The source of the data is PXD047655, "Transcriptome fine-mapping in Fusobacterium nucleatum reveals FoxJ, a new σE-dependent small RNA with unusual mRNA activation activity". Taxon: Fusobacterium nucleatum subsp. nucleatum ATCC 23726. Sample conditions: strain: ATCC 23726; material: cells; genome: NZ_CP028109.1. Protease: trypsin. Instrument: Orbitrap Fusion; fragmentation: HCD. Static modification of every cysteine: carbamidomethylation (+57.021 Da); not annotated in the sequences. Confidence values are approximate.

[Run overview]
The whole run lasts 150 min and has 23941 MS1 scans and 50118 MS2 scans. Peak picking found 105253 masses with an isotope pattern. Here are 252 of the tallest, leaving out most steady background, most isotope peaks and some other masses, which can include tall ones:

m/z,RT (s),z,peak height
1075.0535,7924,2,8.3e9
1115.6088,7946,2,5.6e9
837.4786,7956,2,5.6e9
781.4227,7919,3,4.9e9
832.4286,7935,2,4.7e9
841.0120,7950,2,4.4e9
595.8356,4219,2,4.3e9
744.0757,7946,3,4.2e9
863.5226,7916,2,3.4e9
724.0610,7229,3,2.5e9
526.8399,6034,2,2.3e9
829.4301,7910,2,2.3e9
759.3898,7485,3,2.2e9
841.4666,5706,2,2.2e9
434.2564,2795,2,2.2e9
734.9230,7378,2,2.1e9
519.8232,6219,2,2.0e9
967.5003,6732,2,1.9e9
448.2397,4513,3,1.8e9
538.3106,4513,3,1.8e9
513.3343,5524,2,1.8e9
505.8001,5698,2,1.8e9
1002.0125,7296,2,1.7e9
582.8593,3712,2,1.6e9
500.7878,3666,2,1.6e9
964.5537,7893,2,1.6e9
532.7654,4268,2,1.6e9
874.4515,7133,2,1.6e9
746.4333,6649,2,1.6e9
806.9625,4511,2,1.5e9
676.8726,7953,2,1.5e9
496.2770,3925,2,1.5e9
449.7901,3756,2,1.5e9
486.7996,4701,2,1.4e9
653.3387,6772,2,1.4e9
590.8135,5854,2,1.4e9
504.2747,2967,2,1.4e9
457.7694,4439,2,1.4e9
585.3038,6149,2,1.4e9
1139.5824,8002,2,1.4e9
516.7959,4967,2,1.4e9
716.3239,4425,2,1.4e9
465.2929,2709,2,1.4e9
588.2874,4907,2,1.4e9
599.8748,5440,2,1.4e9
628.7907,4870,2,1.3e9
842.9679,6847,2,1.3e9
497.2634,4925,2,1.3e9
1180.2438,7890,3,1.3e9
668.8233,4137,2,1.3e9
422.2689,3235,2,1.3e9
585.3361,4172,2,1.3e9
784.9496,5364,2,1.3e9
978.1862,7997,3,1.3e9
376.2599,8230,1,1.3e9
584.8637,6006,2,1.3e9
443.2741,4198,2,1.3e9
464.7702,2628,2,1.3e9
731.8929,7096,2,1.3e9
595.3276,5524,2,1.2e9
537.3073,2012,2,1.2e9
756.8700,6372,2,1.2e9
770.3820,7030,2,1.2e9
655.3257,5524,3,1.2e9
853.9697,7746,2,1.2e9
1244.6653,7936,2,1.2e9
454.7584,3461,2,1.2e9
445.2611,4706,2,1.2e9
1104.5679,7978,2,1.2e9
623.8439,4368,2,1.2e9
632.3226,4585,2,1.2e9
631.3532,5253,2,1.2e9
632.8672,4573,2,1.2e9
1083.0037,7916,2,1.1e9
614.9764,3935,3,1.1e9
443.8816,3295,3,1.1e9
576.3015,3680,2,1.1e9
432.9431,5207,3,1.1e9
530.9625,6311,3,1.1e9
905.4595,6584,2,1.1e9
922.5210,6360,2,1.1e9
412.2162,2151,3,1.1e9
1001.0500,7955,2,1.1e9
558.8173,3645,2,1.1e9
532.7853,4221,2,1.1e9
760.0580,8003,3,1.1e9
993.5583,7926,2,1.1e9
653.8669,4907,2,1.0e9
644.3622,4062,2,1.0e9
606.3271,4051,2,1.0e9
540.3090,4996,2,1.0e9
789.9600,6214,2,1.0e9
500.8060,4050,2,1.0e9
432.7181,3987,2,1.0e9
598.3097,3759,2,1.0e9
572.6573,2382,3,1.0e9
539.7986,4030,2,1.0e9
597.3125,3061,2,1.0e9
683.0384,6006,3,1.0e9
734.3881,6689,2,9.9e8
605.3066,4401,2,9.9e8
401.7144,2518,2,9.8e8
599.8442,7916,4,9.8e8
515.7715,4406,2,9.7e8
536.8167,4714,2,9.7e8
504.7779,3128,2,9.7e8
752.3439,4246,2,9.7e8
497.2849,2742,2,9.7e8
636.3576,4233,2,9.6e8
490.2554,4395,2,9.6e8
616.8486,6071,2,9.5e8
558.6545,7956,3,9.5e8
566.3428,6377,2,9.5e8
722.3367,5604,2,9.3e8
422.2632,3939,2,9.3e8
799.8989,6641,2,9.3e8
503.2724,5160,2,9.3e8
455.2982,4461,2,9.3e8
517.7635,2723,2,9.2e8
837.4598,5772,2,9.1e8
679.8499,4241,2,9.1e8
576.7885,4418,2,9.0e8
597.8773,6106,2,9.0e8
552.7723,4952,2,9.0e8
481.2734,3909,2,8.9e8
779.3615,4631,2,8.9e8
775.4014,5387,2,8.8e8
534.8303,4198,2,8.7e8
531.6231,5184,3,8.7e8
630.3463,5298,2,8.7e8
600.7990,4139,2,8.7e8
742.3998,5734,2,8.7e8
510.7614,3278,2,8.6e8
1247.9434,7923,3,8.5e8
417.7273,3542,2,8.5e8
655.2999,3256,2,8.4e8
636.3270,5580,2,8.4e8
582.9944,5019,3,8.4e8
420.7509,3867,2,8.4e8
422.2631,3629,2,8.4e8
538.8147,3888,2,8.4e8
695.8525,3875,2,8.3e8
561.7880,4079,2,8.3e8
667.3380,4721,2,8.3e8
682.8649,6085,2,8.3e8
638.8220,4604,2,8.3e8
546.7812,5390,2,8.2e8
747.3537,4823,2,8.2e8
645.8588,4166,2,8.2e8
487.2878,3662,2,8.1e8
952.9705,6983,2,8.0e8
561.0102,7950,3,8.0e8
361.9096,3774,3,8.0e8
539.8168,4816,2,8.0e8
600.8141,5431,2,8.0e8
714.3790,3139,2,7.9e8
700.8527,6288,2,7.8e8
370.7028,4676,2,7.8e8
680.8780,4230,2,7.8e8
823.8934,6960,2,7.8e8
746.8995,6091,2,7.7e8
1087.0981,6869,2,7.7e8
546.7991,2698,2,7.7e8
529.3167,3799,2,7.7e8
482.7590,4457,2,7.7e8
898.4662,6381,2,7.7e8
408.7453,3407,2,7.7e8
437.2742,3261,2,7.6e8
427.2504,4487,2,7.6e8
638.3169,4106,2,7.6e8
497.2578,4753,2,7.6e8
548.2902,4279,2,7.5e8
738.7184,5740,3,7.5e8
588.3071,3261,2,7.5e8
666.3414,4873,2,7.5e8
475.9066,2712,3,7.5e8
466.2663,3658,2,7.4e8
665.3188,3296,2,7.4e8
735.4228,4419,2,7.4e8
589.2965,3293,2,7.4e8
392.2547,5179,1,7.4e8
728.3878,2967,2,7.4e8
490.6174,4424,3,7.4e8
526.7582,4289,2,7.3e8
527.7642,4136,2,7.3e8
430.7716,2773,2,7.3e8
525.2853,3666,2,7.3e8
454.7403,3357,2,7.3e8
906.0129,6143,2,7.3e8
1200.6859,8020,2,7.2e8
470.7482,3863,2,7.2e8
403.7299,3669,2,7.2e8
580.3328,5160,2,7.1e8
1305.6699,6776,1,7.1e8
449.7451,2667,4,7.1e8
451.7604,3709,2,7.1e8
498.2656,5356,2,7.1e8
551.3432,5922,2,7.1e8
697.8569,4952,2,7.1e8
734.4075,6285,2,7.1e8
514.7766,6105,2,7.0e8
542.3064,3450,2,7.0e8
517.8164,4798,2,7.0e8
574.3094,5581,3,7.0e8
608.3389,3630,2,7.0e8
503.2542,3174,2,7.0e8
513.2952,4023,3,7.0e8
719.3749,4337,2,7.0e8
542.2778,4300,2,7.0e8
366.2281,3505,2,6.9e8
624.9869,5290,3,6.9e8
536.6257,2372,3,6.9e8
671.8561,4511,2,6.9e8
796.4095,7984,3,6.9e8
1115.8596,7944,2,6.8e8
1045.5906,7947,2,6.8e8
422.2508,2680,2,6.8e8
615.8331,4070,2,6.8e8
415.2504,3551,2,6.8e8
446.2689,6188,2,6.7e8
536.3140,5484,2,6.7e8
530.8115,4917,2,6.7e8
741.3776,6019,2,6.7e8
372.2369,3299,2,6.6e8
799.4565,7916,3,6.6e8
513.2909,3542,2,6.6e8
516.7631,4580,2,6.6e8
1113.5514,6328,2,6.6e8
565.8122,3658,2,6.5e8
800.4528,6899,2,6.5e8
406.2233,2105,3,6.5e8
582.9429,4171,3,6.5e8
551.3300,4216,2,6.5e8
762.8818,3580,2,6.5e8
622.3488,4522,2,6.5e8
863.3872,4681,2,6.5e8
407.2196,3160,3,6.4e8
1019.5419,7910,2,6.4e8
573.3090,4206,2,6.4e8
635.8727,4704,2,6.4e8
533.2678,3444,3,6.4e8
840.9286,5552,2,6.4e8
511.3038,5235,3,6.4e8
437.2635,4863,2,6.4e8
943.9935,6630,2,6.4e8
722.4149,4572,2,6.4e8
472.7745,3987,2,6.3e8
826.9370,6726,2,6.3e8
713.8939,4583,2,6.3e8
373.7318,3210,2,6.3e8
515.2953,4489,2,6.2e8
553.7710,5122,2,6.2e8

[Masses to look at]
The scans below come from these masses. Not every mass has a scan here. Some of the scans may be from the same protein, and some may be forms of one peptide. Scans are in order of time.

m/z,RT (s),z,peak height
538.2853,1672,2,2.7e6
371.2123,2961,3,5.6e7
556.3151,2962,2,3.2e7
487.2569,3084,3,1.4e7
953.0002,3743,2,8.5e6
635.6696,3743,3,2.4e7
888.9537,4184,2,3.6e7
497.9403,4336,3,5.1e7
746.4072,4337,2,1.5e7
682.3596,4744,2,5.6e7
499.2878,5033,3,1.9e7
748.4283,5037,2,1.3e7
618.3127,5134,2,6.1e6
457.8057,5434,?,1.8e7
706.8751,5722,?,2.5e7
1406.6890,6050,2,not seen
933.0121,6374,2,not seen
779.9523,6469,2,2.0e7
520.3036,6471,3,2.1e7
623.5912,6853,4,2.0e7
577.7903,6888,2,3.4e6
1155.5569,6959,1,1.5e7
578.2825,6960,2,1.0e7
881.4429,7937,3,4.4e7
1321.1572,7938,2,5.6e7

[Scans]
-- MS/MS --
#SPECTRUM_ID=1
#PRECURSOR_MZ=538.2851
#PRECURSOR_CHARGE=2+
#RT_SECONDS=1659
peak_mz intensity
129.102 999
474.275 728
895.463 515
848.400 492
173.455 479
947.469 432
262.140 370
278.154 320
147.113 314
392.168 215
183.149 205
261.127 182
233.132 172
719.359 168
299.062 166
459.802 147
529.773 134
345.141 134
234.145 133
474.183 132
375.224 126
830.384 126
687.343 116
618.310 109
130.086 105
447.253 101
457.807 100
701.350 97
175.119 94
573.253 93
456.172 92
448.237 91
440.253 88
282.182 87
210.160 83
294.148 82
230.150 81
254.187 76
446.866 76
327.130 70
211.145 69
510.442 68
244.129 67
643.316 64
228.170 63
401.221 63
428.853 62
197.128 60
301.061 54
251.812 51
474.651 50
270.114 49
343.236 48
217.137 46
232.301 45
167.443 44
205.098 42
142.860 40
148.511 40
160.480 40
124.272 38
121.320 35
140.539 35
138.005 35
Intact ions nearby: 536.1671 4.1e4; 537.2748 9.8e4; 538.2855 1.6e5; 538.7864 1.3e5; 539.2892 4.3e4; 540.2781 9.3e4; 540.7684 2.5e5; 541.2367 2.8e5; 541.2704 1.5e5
First choice: KVETNEIDK - confident
Assignments:
129.102 y1-H2O
130.086 y1-NH3
147.113 y1
210.160 b2-H2O
211.145 b2-NH3
228.170 b2
244.129 y2-H2O
262.140 y2
327.130 internal ETN-H2O
345.141 internal ETN
375.224 y3
440.253 b4-H2O
474.183 internal ETNE
529.773 prec-NH3++
618.310 y5
701.350 b6
719.359 y6
830.384 y7-H2O
848.400 y7
947.469 y8

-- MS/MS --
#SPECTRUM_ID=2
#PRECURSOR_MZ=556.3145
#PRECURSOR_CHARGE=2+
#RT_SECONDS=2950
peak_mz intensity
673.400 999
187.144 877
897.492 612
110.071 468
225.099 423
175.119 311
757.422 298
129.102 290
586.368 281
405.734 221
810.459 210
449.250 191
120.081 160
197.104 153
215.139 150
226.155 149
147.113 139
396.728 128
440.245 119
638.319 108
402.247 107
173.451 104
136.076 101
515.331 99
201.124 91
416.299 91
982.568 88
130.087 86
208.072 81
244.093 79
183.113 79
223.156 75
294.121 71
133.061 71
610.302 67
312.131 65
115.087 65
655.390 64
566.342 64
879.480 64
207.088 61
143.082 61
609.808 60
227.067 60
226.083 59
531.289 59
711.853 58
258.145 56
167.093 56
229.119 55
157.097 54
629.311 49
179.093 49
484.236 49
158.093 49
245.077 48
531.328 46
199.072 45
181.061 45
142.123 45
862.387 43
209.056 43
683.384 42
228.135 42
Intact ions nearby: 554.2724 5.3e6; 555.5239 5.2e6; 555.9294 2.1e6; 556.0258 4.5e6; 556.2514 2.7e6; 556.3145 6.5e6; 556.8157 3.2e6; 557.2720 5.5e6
First choice: TISHSALNIR - confident
Assignments:
110.071 Imm-H
158.093 y1-NH3
175.119 y1
183.113 internal IS-H2O
187.144 a2
197.104 internal SH-CO
201.124 internal IS
207.088 internal SH-H2O
215.139 b2
225.099 internal SH
228.135 internal LN
294.121 internal SHS-H2O
312.131 internal SHS
396.728 y7-H2O++
402.247 y3
405.734 y7++
440.245 y8-H2O++
449.250 y8++
515.331 y4
586.368 y5
655.390 y6-H2O
673.400 y6
810.459 y7
879.480 y8-H2O
897.492 y8
Further peaks fit a co-eluting peptide: LDQYDSHSYQPKPEDIKR [z=4] - b2 229.119, y3 416.299, y4 531.328, y6 757.422, y8 982.568

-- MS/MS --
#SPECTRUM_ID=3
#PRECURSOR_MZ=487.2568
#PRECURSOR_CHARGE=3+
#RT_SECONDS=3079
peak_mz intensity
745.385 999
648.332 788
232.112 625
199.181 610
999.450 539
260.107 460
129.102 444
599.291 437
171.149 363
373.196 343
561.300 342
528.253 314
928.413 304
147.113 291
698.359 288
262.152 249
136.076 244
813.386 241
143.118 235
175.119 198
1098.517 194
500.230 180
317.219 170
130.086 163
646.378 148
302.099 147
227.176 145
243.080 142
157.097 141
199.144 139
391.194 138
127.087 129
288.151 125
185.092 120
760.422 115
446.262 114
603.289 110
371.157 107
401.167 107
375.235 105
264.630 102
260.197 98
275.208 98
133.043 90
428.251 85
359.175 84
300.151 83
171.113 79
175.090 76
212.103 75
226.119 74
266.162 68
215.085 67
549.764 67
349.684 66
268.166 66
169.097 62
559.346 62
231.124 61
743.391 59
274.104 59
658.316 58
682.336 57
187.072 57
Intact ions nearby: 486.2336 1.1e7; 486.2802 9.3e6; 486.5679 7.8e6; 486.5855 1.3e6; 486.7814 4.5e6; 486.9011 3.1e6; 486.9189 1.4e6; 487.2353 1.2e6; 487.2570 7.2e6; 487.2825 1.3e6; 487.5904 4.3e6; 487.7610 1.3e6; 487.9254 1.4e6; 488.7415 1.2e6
First choice: KHSSYPNSLEGLK - confident
Assignments:
129.102 y1-H2O
130.086 y1-NH3
136.076 Imm-Y
147.113 y1
212.103 b4-NH3++
260.197 y2
266.162 b2
317.219 y3
428.251 y4-H2O
446.262 y4
559.346 y5
603.289 b5
646.378 y6
682.336 b6-H2O
743.391 y7-NH3
760.422 y7

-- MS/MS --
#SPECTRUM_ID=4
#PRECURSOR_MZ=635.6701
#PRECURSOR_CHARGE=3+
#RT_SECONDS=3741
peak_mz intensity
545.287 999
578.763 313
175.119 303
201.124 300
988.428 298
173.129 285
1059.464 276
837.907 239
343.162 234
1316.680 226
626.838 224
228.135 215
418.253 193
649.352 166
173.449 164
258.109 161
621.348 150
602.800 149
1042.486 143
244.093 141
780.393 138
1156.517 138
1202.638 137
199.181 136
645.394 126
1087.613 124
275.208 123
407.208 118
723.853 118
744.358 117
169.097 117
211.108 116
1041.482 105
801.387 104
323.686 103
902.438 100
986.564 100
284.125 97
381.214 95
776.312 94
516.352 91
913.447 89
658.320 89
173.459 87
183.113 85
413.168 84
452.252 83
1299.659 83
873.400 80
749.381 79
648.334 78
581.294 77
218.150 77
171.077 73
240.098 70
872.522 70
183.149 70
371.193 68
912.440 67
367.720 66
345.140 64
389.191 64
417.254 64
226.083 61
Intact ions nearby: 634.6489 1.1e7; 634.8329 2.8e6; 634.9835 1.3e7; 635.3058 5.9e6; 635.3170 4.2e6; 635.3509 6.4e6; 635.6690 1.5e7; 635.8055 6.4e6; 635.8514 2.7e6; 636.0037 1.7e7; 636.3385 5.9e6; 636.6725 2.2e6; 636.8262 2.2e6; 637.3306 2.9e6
First choice: ISSTSLNDTNNLEQLKK - confident
Assignments:
173.129 a2
183.113 b2-H2O
201.124 b2
275.208 y2
371.193 b4-H2O
516.352 y4
645.394 y5
872.522 y7
986.564 y8
1087.613 y9
1202.638 y10
1299.659 y11-NH3
1316.680 y11

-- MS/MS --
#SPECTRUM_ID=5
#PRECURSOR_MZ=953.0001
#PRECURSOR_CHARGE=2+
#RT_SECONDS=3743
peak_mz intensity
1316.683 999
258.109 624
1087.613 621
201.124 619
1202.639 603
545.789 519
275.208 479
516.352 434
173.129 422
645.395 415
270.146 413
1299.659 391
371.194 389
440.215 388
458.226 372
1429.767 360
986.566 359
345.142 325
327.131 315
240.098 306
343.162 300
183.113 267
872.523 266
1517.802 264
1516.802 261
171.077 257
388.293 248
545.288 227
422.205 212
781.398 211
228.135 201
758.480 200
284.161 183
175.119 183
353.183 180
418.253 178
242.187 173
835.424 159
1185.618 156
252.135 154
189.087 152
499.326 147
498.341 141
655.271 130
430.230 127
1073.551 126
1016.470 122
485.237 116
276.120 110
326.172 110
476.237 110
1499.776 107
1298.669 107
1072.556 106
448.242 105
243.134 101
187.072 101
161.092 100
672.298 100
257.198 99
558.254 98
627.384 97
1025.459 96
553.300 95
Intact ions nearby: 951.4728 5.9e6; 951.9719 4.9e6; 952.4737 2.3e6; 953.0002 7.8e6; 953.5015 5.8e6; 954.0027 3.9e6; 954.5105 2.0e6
Same neutral mass as scan 4, at another charge and at about the same time. Shared peaks include scan 4's y2, y4, y5, y7, y8, y9, y10 and y11.
First choice: ISSTSLNDTNNLEQLKK - confident
Assignments:
161.092 internal ST-CO
171.077 internal ST-H2O
173.129 a2
183.113 b2-H2O
189.087 internal ST
201.124 b2
228.135 internal LN
240.098 internal EQ-H2O
242.187 internal LK
243.134 internal LE
257.198 y2-H2O
258.109 internal EQ
270.146 b3-H2O
275.208 y2
276.120 internal SST
343.162 internal LND
371.194 b4-H2O
388.293 y3
448.242 a5
458.226 b5-H2O
476.237 b5
485.237 internal NLEQ
498.341 y4-H2O
499.326 y4-NH3
516.352 y4
627.384 y5-H2O
645.395 y5
758.480 y6
872.523 y7
986.566 y8
1087.613 y9
1185.618 y10-NH3
1202.639 y10
1298.669 y11-H2O
1299.659 y11-NH3
1316.683 y11
1429.767 y12
1499.776 y13-NH3
1516.802 y13
1517.802 y13 13C

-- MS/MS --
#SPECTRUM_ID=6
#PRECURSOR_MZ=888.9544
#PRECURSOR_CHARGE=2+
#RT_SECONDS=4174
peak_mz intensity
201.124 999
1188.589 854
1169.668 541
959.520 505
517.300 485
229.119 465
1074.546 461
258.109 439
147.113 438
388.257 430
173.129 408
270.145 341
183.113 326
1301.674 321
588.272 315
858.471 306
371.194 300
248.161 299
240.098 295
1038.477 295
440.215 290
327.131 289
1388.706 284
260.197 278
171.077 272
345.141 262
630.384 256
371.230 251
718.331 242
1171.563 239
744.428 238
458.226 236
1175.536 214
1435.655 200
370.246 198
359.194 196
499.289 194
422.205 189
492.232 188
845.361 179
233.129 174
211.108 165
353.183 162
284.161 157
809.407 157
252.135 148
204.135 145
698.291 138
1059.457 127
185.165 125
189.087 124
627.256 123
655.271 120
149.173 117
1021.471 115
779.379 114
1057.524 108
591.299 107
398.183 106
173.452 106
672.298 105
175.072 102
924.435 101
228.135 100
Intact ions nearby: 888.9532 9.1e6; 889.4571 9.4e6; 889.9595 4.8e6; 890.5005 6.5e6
Against scan 5, the neutral mass is about 128.09 Da lighter. Shared peaks include scan 5's b2. Shifted by that mass: that scan's y2 to 147.113 (y1 here), y3 to 260.197 (y2 here), y4 to 388.257 (y3 here), y5 to 517.300 (y4 here), y6 to 630.384 (y5 here).
First choice: ISSTSLNDTNNLEQLK - confident
Assignments:
147.113 y1
171.077 internal ST-H2O
173.129 a2
175.072 internal SS
183.113 b2-H2O
189.087 internal ST
201.124 b2
228.135 internal LN
240.098 internal EQ-H2O
258.109 internal EQ
260.197 y2
270.145 b3-H2O
370.246 y3-H2O
371.194 b4-H2O
371.230 y3-NH3
388.257 y3
458.226 b5-H2O
499.289 y4-H2O
517.300 y4
630.384 y5
744.428 y6
858.471 y7
959.520 y8
1057.524 y9-NH3
1074.546 y9
1171.563 y10-NH3
1188.589 y10
1301.674 y11
1388.706 y12

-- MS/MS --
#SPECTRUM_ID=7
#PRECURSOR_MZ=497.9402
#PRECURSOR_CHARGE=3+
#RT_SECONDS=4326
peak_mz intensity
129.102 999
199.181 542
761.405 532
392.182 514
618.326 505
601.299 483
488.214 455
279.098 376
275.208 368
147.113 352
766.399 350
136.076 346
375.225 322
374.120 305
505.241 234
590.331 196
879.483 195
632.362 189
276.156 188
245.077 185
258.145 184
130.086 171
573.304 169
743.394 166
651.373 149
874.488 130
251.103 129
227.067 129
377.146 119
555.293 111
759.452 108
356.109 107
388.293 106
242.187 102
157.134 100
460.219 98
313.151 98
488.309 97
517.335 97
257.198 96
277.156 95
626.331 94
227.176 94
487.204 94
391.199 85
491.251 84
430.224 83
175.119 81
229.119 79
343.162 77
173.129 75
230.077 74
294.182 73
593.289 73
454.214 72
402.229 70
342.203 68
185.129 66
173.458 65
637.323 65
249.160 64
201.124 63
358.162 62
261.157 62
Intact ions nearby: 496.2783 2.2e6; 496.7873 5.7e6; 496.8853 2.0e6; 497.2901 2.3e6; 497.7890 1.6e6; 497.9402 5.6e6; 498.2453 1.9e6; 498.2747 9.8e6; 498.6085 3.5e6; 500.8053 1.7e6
First choice: KFDNLIEDEIKK - confident
Assignments:
129.102 y1-H2O
130.086 y1-NH3
147.113 y1
257.198 y2-H2O
275.208 y2
343.162 internal DNL
356.109 internal EDE-H2O
358.162 internal IED
374.120 internal EDE
377.146 internal FDN
388.293 y3
391.199 b3
487.204 internal IEDE
488.214 b4-NH3
505.241 b4
517.335 y4
590.331 a5
601.299 b5-NH3
618.326 b5
632.362 y5
743.394 y6-H2O
761.405 y6
874.488 y7
Further peaks fit a co-eluting peptide: ILDYIVEK [z=2] - b2 227.176, y2 276.156, b3 342.203, y3 375.225, y4 488.309, y5 651.373, y6 766.399, y7 879.483

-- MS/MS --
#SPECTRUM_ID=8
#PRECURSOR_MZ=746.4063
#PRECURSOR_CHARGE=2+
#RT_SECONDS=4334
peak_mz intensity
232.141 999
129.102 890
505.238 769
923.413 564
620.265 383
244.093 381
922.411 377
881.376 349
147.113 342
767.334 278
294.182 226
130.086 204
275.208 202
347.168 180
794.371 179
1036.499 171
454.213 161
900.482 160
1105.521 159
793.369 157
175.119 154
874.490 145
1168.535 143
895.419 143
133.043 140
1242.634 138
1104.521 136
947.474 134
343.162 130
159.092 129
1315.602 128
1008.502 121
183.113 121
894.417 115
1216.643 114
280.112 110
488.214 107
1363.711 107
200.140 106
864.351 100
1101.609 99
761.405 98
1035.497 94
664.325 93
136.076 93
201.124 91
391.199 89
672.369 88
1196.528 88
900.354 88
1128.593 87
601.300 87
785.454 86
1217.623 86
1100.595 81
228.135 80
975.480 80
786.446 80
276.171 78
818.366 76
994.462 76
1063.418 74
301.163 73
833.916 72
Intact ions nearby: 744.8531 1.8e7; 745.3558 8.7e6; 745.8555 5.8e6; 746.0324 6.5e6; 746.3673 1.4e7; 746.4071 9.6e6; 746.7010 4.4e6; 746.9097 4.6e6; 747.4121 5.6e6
The same neutral mass as scan 7, at another charge and at about the same time. The peaks in common include scan 7's b3, b4, y1, y2, y6 and y7.
First choice: KFDNLIEDEIKK - confident
Assignments:
129.102 y1-H2O
130.086 y1-NH3
147.113 y1
275.208 y2
276.171 b2
343.162 internal DNL
391.199 b3
488.214 b4-NH3
505.238 b4
601.300 b5-NH3
761.405 y6
874.490 y7
975.480 b8
1101.609 y9
1104.521 b9
1105.521 b9 13C
1216.643 y10
1363.711 y11
Further peaks fit a co-eluting peptide: RCIYAEEICFK [z=2] - y2 294.182, y3 454.213, b5 664.325, b6 793.369, b7 922.411, b8 1035.497

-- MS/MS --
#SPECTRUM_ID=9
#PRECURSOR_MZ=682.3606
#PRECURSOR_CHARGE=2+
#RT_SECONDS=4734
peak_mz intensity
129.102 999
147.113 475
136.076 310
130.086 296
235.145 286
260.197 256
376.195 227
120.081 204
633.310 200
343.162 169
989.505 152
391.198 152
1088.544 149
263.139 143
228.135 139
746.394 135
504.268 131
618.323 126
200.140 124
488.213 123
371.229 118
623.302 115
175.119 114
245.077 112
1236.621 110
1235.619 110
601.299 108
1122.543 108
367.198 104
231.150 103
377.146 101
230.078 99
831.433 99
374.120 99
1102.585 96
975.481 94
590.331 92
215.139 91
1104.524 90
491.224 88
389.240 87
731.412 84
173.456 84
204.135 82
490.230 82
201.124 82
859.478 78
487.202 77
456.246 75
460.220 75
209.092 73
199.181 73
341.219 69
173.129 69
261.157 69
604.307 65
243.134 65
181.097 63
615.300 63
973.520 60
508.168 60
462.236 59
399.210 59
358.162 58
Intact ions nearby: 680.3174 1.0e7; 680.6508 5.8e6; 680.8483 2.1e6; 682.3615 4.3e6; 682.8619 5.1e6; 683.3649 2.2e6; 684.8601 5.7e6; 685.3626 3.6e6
Against scan 8, this peptide measures about 128.09 Da lighter. Shared peaks include that scan's b3, b8, b9 and y1. Shifted by that mass: that scan's y6 to 633.310 (y5 here), y7 to 746.394 (y6 here), y9 to 973.520 (y8 here), y10 to 1088.544 (y9 here), y11 to 1235.619 (y10 here).
First choice: KFDNLIEDEIK - confident
Assignments:
120.081 Imm-F
129.102 y1-H2O
130.086 y1-NH3
147.113 y1
260.197 y2
341.219 internal NLI
343.162 internal DNL
358.162 internal IED
371.229 y3-H2O
374.120 internal EDE
377.146 internal FDN
389.240 y3
391.198 b3
456.246 internal DNLI
487.202 internal IEDE
488.213 b4-NH3
490.230 internal FDNL
504.268 y4
590.331 a5
601.299 b5-NH3
615.300 y5-H2O
618.323 b5
633.310 y5
731.412 b6
746.394 y6
859.478 y7
973.520 y8
975.481 b8
1088.544 y9
1104.524 b9
1235.619 y10
1236.621 y10 13C

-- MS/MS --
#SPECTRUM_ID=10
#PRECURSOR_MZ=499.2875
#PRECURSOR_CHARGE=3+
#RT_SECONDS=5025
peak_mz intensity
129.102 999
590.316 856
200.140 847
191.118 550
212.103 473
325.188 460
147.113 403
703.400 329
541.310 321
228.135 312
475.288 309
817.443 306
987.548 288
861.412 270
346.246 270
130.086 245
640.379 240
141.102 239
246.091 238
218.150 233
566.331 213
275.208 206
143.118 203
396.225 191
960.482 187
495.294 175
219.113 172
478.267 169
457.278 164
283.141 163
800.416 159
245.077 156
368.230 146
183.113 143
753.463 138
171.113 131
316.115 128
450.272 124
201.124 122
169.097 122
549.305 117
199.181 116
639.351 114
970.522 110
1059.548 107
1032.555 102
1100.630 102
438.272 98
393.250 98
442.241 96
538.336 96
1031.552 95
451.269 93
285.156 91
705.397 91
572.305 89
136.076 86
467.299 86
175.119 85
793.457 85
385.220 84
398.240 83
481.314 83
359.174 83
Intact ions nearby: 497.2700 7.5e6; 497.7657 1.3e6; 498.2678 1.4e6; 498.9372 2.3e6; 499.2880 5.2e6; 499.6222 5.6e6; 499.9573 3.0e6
First choice: APNLLGLNIDEAKK - confident
Assignments:
129.102 y1-H2O
130.086 y1-NH3
141.102 a2
147.113 y1
169.097 b2
275.208 y2
283.141 b3
285.156 internal GLN
316.115 internal DEA
325.188 internal PNL
346.246 y3
368.230 a4
396.225 b4
398.240 internal NLLG
438.272 internal PNLL
457.278 y4-H2O
475.288 y4
495.294 internal PNLLG
538.336 a6
549.305 b6-NH3
566.331 b6
572.305 y5-H2O
590.316 y5
703.400 y6
793.457 b8
800.416 y7-NH3
817.443 y7
970.522 y9-NH3
987.548 y9
1100.630 y10

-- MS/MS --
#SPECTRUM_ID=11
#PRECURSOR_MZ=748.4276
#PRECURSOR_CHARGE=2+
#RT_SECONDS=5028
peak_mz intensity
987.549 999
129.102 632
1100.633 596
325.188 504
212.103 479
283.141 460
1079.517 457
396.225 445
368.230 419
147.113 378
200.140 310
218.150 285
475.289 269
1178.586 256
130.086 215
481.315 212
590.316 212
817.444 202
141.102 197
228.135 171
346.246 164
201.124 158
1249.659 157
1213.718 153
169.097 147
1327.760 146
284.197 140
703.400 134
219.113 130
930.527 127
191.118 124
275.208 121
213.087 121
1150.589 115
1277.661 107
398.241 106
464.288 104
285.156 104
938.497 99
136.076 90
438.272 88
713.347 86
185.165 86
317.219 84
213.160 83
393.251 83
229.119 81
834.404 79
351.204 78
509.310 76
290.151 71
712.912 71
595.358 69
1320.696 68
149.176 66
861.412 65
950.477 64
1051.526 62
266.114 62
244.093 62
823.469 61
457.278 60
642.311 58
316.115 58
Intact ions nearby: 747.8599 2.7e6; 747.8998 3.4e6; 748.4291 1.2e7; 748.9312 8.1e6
Same neutral mass as scan 10, in a different charge state and at about the same time. The peaks in common include scan 10's y2, y3, y4, y5, y6, y7, y9 and y10.
First choice: APNLLGLNIDEAKK - confident
Assignments:
129.102 y1-H2O
130.086 y1-NH3
141.102 a2
147.113 y1
169.097 b2
200.140 internal AK
201.124 internal ID-CO
212.103 internal PN
228.135 internal NL
229.119 internal ID
266.114 b3-NH3
275.208 y2
283.141 b3
284.197 internal LLG
285.156 internal GLN
316.115 internal DEA
325.188 internal PNL
346.246 y3
368.230 a4
396.225 b4
398.241 internal NLLG
438.272 internal PNLL
457.278 y4-H2O
475.289 y4
481.315 a5
509.310 b5
590.316 y5
703.400 y6
712.912 y13++
817.444 y7
930.527 y8
987.549 y9
1100.633 y10
1213.718 y11
1327.760 y12

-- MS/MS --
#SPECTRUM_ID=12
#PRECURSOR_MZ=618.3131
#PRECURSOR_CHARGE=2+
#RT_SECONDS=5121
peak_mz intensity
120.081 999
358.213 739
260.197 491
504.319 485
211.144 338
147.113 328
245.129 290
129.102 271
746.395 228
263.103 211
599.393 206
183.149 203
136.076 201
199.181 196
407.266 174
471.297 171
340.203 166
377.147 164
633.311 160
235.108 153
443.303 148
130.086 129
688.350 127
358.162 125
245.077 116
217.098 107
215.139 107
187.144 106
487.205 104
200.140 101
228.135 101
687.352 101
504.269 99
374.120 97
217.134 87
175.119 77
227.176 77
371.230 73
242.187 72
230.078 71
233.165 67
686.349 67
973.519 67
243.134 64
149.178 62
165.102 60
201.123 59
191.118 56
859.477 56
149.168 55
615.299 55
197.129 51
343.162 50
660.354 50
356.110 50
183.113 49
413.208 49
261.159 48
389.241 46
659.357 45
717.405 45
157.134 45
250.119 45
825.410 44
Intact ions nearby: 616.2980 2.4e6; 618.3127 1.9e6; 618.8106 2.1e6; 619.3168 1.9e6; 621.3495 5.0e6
Against scan 9, the neutral mass is about 128.10 Da lighter. The peaks in common include scan 9's y1, y2, y3, y4, y5, y6, y7 and y8. Shifted by that mass: that scan's b3 to 263.103 (b2 here).
First choice: FDNLIEDEIK - confident
Assignments:
120.081 Imm-F
129.102 y1-H2O
130.086 y1-NH3
147.113 y1
235.108 a2
242.187 y2-H2O
260.197 y2
263.103 b2
343.162 internal DNL
356.110 internal EDE-H2O
358.162 internal IED
371.230 y3-H2O
374.120 internal EDE
377.147 b3
389.241 y3
487.205 internal IEDE
504.269 y4
615.299 y5-H2O
633.311 y5
746.395 y6
859.477 y7
973.519 y8

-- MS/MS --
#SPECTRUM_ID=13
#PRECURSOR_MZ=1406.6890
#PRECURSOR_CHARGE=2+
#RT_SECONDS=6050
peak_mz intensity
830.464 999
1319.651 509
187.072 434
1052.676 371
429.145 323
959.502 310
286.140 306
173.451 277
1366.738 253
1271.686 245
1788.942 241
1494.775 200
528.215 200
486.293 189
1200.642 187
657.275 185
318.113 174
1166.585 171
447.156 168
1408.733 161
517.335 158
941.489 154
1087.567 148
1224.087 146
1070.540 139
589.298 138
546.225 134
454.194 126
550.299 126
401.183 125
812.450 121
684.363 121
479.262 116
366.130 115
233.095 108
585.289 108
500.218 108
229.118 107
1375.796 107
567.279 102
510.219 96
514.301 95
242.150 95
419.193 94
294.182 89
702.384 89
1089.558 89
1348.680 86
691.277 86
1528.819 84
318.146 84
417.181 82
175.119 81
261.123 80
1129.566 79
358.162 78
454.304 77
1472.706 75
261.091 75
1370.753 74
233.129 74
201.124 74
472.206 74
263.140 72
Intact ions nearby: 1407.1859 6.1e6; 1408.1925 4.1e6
First choice: EMGEVYSDLPYGTVALQEPSEGTIVK - confident
Assignments:
233.095 a2
261.091 b2
286.140 internal GEV
318.113 b3
318.146 internal PYG
366.130 internal YSD
417.181 internal MGEV
419.193 internal PYGT
429.145 b4-H2O
447.156 b4
472.206 internal PSEGT
517.335 y5
528.215 b5-H2O
546.225 b5
585.289 internal PSEGTI
589.298 internal PYGTVA
691.277 b6-H2O
812.450 y8-H2O
830.464 y8
941.489 y9-H2O
959.502 y9
1070.540 y10-NH3
1087.567 y10
1200.642 y11
1271.686 y12
1370.753 y13
1528.819 y15
1788.942 y17

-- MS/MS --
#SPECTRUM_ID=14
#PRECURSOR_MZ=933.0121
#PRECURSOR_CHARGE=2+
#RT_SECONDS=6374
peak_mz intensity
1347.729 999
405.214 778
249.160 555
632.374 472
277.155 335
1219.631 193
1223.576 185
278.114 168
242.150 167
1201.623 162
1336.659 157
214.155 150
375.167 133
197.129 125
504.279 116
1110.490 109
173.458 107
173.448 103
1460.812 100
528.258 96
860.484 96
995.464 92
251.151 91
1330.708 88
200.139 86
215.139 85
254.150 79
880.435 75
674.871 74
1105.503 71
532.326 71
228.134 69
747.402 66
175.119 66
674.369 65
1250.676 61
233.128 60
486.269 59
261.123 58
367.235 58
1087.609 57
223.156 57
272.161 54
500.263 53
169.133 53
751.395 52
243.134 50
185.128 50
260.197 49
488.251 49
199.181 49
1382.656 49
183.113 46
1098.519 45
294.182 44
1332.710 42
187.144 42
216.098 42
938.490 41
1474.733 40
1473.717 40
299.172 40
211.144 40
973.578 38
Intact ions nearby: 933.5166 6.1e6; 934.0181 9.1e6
First choice: YIQIPYNILDTRLDK - confident
Assignments:
200.139 internal NI-CO
211.144 internal IP
214.155 internal IQ-CO
228.134 internal NI
233.128 internal PY-CO
242.150 internal IQ
249.160 a2
261.123 internal PY
277.155 b2
278.114 internal YN
375.167 internal PYN
405.214 b3
486.269 internal LDTR
488.251 internal IPYN
504.279 internal YNIL
632.374 y5
674.369 y11++
674.871 y11++ 13C
747.402 y6
860.484 y7
973.578 y8
1087.609 y9
1250.676 y10
1330.708 y11-NH3
1347.729 y11
1460.812 y12

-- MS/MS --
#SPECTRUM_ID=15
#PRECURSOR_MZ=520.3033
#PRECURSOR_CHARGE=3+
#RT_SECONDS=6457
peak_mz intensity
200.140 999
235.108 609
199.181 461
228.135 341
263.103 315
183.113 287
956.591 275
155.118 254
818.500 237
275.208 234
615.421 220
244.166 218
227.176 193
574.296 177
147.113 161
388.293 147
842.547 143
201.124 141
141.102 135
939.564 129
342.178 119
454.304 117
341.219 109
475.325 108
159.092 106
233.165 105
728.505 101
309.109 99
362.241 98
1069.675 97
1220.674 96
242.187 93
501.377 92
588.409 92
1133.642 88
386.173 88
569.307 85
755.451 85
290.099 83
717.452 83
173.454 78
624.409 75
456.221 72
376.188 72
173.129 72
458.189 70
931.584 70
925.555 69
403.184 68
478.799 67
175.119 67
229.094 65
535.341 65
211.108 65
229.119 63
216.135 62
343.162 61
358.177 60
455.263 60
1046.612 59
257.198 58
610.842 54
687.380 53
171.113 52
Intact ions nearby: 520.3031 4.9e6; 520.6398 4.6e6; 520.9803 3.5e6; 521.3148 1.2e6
First choice: NIDFLNNLNILKK - confident
Assignments:
147.113 y1
200.140 a2
211.108 b2-NH3
228.135 b2
257.198 y2-H2O
275.208 y2
341.219 internal LNI
342.178 internal LNN
343.162 b3
376.188 internal IDF
388.293 y3
454.304 internal LNIL
455.263 internal LNNL
456.221 internal NNLN
478.799 y8++
501.377 y4
535.341 y9++
615.421 y5
728.505 y6
842.547 y7
939.564 y8-NH3
956.591 y8
1069.675 y9

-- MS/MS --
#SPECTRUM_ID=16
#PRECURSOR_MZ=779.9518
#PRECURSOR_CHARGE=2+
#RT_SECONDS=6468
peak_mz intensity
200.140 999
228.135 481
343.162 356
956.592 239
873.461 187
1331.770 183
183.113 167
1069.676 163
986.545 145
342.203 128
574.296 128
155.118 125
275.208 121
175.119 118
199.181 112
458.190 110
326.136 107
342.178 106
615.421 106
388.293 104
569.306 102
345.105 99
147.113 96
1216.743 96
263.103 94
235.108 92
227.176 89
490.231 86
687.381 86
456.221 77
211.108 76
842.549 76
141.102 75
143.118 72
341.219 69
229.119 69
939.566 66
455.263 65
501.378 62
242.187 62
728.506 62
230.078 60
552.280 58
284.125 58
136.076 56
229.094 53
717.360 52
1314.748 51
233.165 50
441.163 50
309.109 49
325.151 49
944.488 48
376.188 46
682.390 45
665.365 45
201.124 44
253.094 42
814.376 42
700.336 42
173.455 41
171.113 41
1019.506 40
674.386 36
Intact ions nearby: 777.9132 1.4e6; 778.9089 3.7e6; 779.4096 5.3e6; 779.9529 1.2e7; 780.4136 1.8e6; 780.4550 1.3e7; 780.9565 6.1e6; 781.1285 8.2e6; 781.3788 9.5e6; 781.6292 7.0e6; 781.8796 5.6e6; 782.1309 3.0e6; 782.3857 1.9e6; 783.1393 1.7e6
Same neutral mass as scan 15, at another charge and at about the same time. The peaks in common include scan 15's y2, y3, y4, y5, y6, y7, y8 and y9.
First choice: NIDFLNNLNILKK - confident
Assignments:
147.113 y1
199.181 internal IL-CO
200.140 a2
201.124 internal ID-CO
211.108 b2-NH3
227.176 internal IL
228.135 b2
229.094 internal NN
229.119 internal ID
235.108 internal DF-CO
242.187 internal LK
263.103 internal DF
275.208 y2
325.151 b3-H2O
326.136 b3-NH3
341.219 internal LNI
342.178 internal LNN
343.162 b3
376.188 internal IDF
388.293 y3
455.263 internal LNNL
456.221 internal NNLN
490.231 b4
501.378 y4
615.421 y5
700.336 b6-NH3
717.360 b6
728.506 y6
814.376 b7-NH3
842.549 y7
939.566 y8-NH3
944.488 b8
956.592 y8
1069.676 y9
1216.743 y10
1314.748 y11-NH3
1331.770 y11
Further peaks fit a co-eluting peptide: INDDIIWIGINDR [z=2] - y1 175.119, b4 458.190, y5 574.296, y6 687.381, y7 873.461, y8 986.545

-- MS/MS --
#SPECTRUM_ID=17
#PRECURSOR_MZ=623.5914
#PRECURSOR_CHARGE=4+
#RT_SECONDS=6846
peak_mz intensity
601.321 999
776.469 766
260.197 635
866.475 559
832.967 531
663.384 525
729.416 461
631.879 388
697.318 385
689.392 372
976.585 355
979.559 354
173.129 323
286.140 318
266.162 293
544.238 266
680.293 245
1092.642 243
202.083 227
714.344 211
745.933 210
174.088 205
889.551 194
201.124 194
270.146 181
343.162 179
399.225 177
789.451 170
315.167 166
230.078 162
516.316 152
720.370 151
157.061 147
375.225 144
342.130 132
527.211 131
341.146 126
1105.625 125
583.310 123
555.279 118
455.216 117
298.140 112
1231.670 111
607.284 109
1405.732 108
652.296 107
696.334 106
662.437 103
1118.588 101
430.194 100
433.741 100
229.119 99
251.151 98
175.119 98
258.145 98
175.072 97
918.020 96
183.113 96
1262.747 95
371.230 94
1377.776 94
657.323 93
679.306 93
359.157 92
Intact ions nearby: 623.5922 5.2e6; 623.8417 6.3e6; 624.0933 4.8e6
First choice: NSLDNLGISSLDGLLLHKPEDLK - confident
Assignments:
157.061 internal SS-H2O
173.129 internal SL-CO
174.088 a2
175.072 internal SS
183.113 internal SL-H2O
201.124 internal SL
202.083 b2
229.119 internal LD
230.078 internal DN
251.151 internal LH
258.145 internal GIS
260.197 y2
266.162 internal HK
286.140 internal LDG
298.140 b3-NH3
315.167 b3
342.130 internal PED
343.162 internal LDN
371.230 internal LGIS
375.225 y3
399.225 internal LDGL
430.194 b4
433.741 y7++
455.216 internal PEDL
527.211 b5-NH3
544.238 b5
583.310 y5-H2O
601.321 y5
631.879 y11++
657.323 b6
689.392 y12++
696.334 b7-H2O
697.318 b7-NH3
714.344 b7
729.416 y6
745.933 y13++
789.451 y14++
832.967 y15++
866.475 y7
918.020 y17++
979.559 y8
1092.642 y9
1262.747 y11
1377.776 y12
Further peaks fit a co-eluting peptide: AAESILFEIVR [z=2] - y1 175.119, b4 359.157, y4 516.316, y5 663.384, y6 776.469, y7 889.551, y8 976.585, y9 1105.625

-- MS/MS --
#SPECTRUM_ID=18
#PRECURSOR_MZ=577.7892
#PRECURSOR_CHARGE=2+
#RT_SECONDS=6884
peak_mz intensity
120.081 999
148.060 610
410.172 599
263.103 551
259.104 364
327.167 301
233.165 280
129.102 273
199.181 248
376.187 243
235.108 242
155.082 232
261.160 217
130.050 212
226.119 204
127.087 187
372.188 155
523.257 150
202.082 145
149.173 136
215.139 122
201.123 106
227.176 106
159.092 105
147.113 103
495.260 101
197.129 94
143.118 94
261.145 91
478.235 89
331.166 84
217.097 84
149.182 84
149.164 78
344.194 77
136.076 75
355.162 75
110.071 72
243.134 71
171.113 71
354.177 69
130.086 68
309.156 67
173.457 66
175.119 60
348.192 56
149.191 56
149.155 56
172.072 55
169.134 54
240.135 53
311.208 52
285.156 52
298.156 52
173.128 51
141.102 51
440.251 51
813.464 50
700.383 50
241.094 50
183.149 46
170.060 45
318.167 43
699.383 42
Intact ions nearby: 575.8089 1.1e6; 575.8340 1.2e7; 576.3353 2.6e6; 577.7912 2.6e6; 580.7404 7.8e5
First choice: FDFLISNGLE - fairly confident
Assignments:
120.081 Imm-F
130.050 y1-H2O
148.060 y1
235.108 a2
241.094 internal SNG-H2O
243.134 y2-H2O
259.104 internal SNG
261.145 y2
263.103 b2
285.156 internal NGL
318.167 y3
372.188 internal ISNG
376.187 internal DFL
410.172 b3
495.260 a4
523.257 b4

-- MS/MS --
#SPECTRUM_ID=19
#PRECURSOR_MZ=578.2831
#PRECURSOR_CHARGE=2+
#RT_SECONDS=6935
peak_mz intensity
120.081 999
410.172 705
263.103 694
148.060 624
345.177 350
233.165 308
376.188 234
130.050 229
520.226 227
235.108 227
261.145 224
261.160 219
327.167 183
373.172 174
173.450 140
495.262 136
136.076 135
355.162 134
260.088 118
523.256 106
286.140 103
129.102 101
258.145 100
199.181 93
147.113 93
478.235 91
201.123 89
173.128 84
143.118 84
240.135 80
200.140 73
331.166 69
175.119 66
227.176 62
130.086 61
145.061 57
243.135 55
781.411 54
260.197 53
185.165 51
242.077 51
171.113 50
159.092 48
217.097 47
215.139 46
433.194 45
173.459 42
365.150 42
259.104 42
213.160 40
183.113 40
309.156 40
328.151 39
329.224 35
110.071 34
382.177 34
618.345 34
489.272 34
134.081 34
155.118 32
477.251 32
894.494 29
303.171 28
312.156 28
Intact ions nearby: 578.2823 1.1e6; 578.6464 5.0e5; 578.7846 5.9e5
Relative to scan 18, this peptide measures about 0.99 Da heavier. The peaks in common include that scan's b2, b3, b4, y1 and y2.
First choice: FDFLISN[Deamidated]GLE - fairly confident
Assignments:
120.081 Imm-F
130.050 y1-H2O
143.118 internal GL-CO
148.060 y1
171.113 internal GL
173.128 internal IS-CO
183.113 internal IS-H2O
199.181 internal LI-CO
201.123 internal IS
227.176 internal LI
233.165 internal FL-CO
235.108 a2
242.077 internal SN[Deamidated]G-H2O
243.135 y2-H2O
260.088 internal SN[Deamidated]G
261.145 y2
261.160 internal FL
263.103 b2
286.140 internal N[Deamidated]GL
373.172 internal ISN[Deamidated]G
376.188 internal DFL
382.177 a3
410.172 b3
433.194 y4
489.272 internal DFLI
495.262 a4
520.226 y5
523.256 b4

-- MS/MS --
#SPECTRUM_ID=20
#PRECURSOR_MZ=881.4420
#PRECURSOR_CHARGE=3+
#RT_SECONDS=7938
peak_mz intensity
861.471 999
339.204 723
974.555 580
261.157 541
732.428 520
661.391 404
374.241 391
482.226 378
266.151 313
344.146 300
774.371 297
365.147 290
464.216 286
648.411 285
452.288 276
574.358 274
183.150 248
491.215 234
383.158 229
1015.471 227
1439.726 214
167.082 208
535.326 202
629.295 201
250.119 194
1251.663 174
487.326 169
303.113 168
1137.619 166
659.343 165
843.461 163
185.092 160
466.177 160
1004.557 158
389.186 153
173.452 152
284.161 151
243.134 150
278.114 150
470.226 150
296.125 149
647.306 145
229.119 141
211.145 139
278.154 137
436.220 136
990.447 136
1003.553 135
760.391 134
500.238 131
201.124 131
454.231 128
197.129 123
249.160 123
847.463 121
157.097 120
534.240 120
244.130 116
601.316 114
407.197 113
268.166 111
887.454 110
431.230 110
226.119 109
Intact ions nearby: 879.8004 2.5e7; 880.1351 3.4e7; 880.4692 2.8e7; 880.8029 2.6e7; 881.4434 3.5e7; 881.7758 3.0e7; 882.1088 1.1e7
First choice: ESPSVFLDDLVGMNYIEASSLLNK isolated at M+1 - confident
Assignments:
157.097 internal VG
167.082 internal SP-H2O
185.092 internal SP
201.124 internal SL
229.119 internal LD
243.134 internal IE
244.130 y2-NH3
250.119 internal NY-CO
261.157 y2
266.151 internal PSV-H2O
278.114 internal NY
284.161 internal PSV
296.125 b3-H2O
303.113 internal GMN
344.146 internal LDD
374.241 y3
383.158 b4-H2O
431.230 internal PSVF
466.177 internal GMNY
482.226 b5-H2O
487.326 y4
491.215 internal FLDD
500.238 b5
574.358 y5
629.295 b6-H2O
647.306 b6
659.343 internal PSVFLD
661.391 y6
732.428 y7
760.391 b7
843.461 y8-H2O
861.471 y8
974.555 y9
990.447 b9
1137.619 y10
1251.663 y11
1439.726 y13

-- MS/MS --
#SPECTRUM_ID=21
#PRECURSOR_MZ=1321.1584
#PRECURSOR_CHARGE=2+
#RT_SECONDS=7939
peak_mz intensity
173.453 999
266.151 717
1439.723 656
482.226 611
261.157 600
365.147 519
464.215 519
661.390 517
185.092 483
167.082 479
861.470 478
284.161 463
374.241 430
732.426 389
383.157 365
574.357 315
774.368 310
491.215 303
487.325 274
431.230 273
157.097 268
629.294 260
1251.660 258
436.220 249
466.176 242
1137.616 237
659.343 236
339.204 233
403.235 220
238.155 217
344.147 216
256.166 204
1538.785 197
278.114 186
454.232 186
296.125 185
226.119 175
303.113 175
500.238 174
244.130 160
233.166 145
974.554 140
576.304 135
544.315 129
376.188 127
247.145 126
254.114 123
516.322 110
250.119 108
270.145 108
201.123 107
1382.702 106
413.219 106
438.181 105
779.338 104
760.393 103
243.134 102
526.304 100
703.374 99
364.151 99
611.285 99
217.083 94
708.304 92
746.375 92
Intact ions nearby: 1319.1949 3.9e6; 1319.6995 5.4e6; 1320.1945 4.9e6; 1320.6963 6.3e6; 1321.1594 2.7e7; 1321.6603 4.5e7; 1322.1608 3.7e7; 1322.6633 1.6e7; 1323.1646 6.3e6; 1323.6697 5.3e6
First choice: ESPSVFLDDLVGMNYIEASSLLNK - confident
Assignments:
217.083 b2
244.130 y2-NH3
261.157 y2
266.151 internal PSV-H2O
284.161 internal PSV
296.125 b3-H2O
303.113 internal GMN
344.147 internal LDD
374.241 y3
376.188 internal FLD
383.157 b4-H2O
431.230 internal PSVF
466.176 internal GMNY
482.226 b5-H2O
487.325 y4
491.215 internal FLDD
500.238 b5
544.315 internal PSVFL
574.357 y5
629.294 b6-H2O
659.343 internal PSVFLD
661.390 y6
732.426 y7
760.393 b7
861.470 y8
974.554 y9
1137.616 y10
1251.660 y11
1382.702 y12
1439.723 y13
1538.785 y14

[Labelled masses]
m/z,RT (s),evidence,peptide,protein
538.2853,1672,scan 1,KVETNEIDK,"Oxidoreductase, aldo/keto reductase family protein (D5RFG2)"
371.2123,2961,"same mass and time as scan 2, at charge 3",TISHSALNIR,PASTA domain protein (D5RAU2)
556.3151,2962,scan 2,TISHSALNIR,PASTA domain protein (D5RAU2)
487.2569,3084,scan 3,KHSSYPNSLEGLK,"Oxidoreductase, aldo/keto reductase family protein (D5RFG2)"
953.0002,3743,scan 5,ISSTSLNDTNNLEQLKK,"Oxidoreductase, aldo/keto reductase family protein (D5RFG2)"
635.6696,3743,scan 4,ISSTSLNDTNNLEQLKK,"Oxidoreductase, aldo/keto reductase family protein (D5RFG2)"
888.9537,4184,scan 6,ISSTSLNDTNNLEQLK,"Oxidoreductase, aldo/keto reductase family protein (D5RFG2)"
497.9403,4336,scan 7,KFDNLIEDEIKK,"Oxidoreductase, aldo/keto reductase family protein (D5RFG2)"
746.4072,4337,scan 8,KFDNLIEDEIKK,"Oxidoreductase, aldo/keto reductase family protein (D5RFG2)"
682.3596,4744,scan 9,KFDNLIEDEIK,"Oxidoreductase, aldo/keto reductase family protein (D5RFG2)"
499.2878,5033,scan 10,APNLLGLNIDEAKK,PASTA domain protein (D5RAU2)
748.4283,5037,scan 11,APNLLGLNIDEAKK,PASTA domain protein (D5RAU2)
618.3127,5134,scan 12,FDNLIEDEIK,"Oxidoreductase, aldo/keto reductase family protein (D5RFG2)"
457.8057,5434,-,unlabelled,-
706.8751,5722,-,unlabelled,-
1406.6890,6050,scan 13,EMGEVYSDLPYGTVALQEPSEGTIVK,PASTA domain protein (D5RAU2)
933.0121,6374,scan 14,YIQIPYNILDTRLDK,"Oxidoreductase, aldo/keto reductase family protein (D5RFG2)"
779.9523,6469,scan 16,NIDFLNNLNILKK,"Oxidoreductase, aldo/keto reductase family protein (D5RFG2)"
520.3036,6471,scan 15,NIDFLNNLNILKK,"Oxidoreductase, aldo/keto reductase family protein (D5RFG2)"
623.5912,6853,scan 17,NSLDNLGISSLDGLLLHKPEDLK,"Oxidoreductase, aldo/keto reductase family protein (D5RFG2)"
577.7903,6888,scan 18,FDFLISNGLE,PASTA domain protein (D5RAU2)
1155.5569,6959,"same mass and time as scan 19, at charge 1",FDFLISN[Deamidated]GLE,PASTA domain protein (D5RAU2)
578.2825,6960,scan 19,FDFLISN[Deamidated]GLE,PASTA domain protein (D5RAU2)
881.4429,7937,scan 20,ESPSVFLDDLVGMNYIEASSLLNK isolated at M+1,PASTA domain protein (D5RAU2)
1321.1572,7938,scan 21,ESPSVFLDDLVGMNYIEASSLLNK,PASTA domain protein (D5RAU2)

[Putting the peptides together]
- Scans 1, 3, 4, 5, 6, 7, 8, 9, 12, 14, 15, 16 and 17: 10 peptides of Oxidoreductase, aldo/keto reductase family protein (HMPREF0397_1947, D5RFG2). These scans cover residues 20-28, 69-85, 89-124, 152-166 and 194-218 of its 290 residues.
- Scans 2, 10, 11, 13, 18, 19, 20 and 21: 5 peptides of PASTA domain protein (HMPREF0397_0327, D5RAU2). These scans cover residues 70-119, 131-154 and 191-200 of its 200 residues.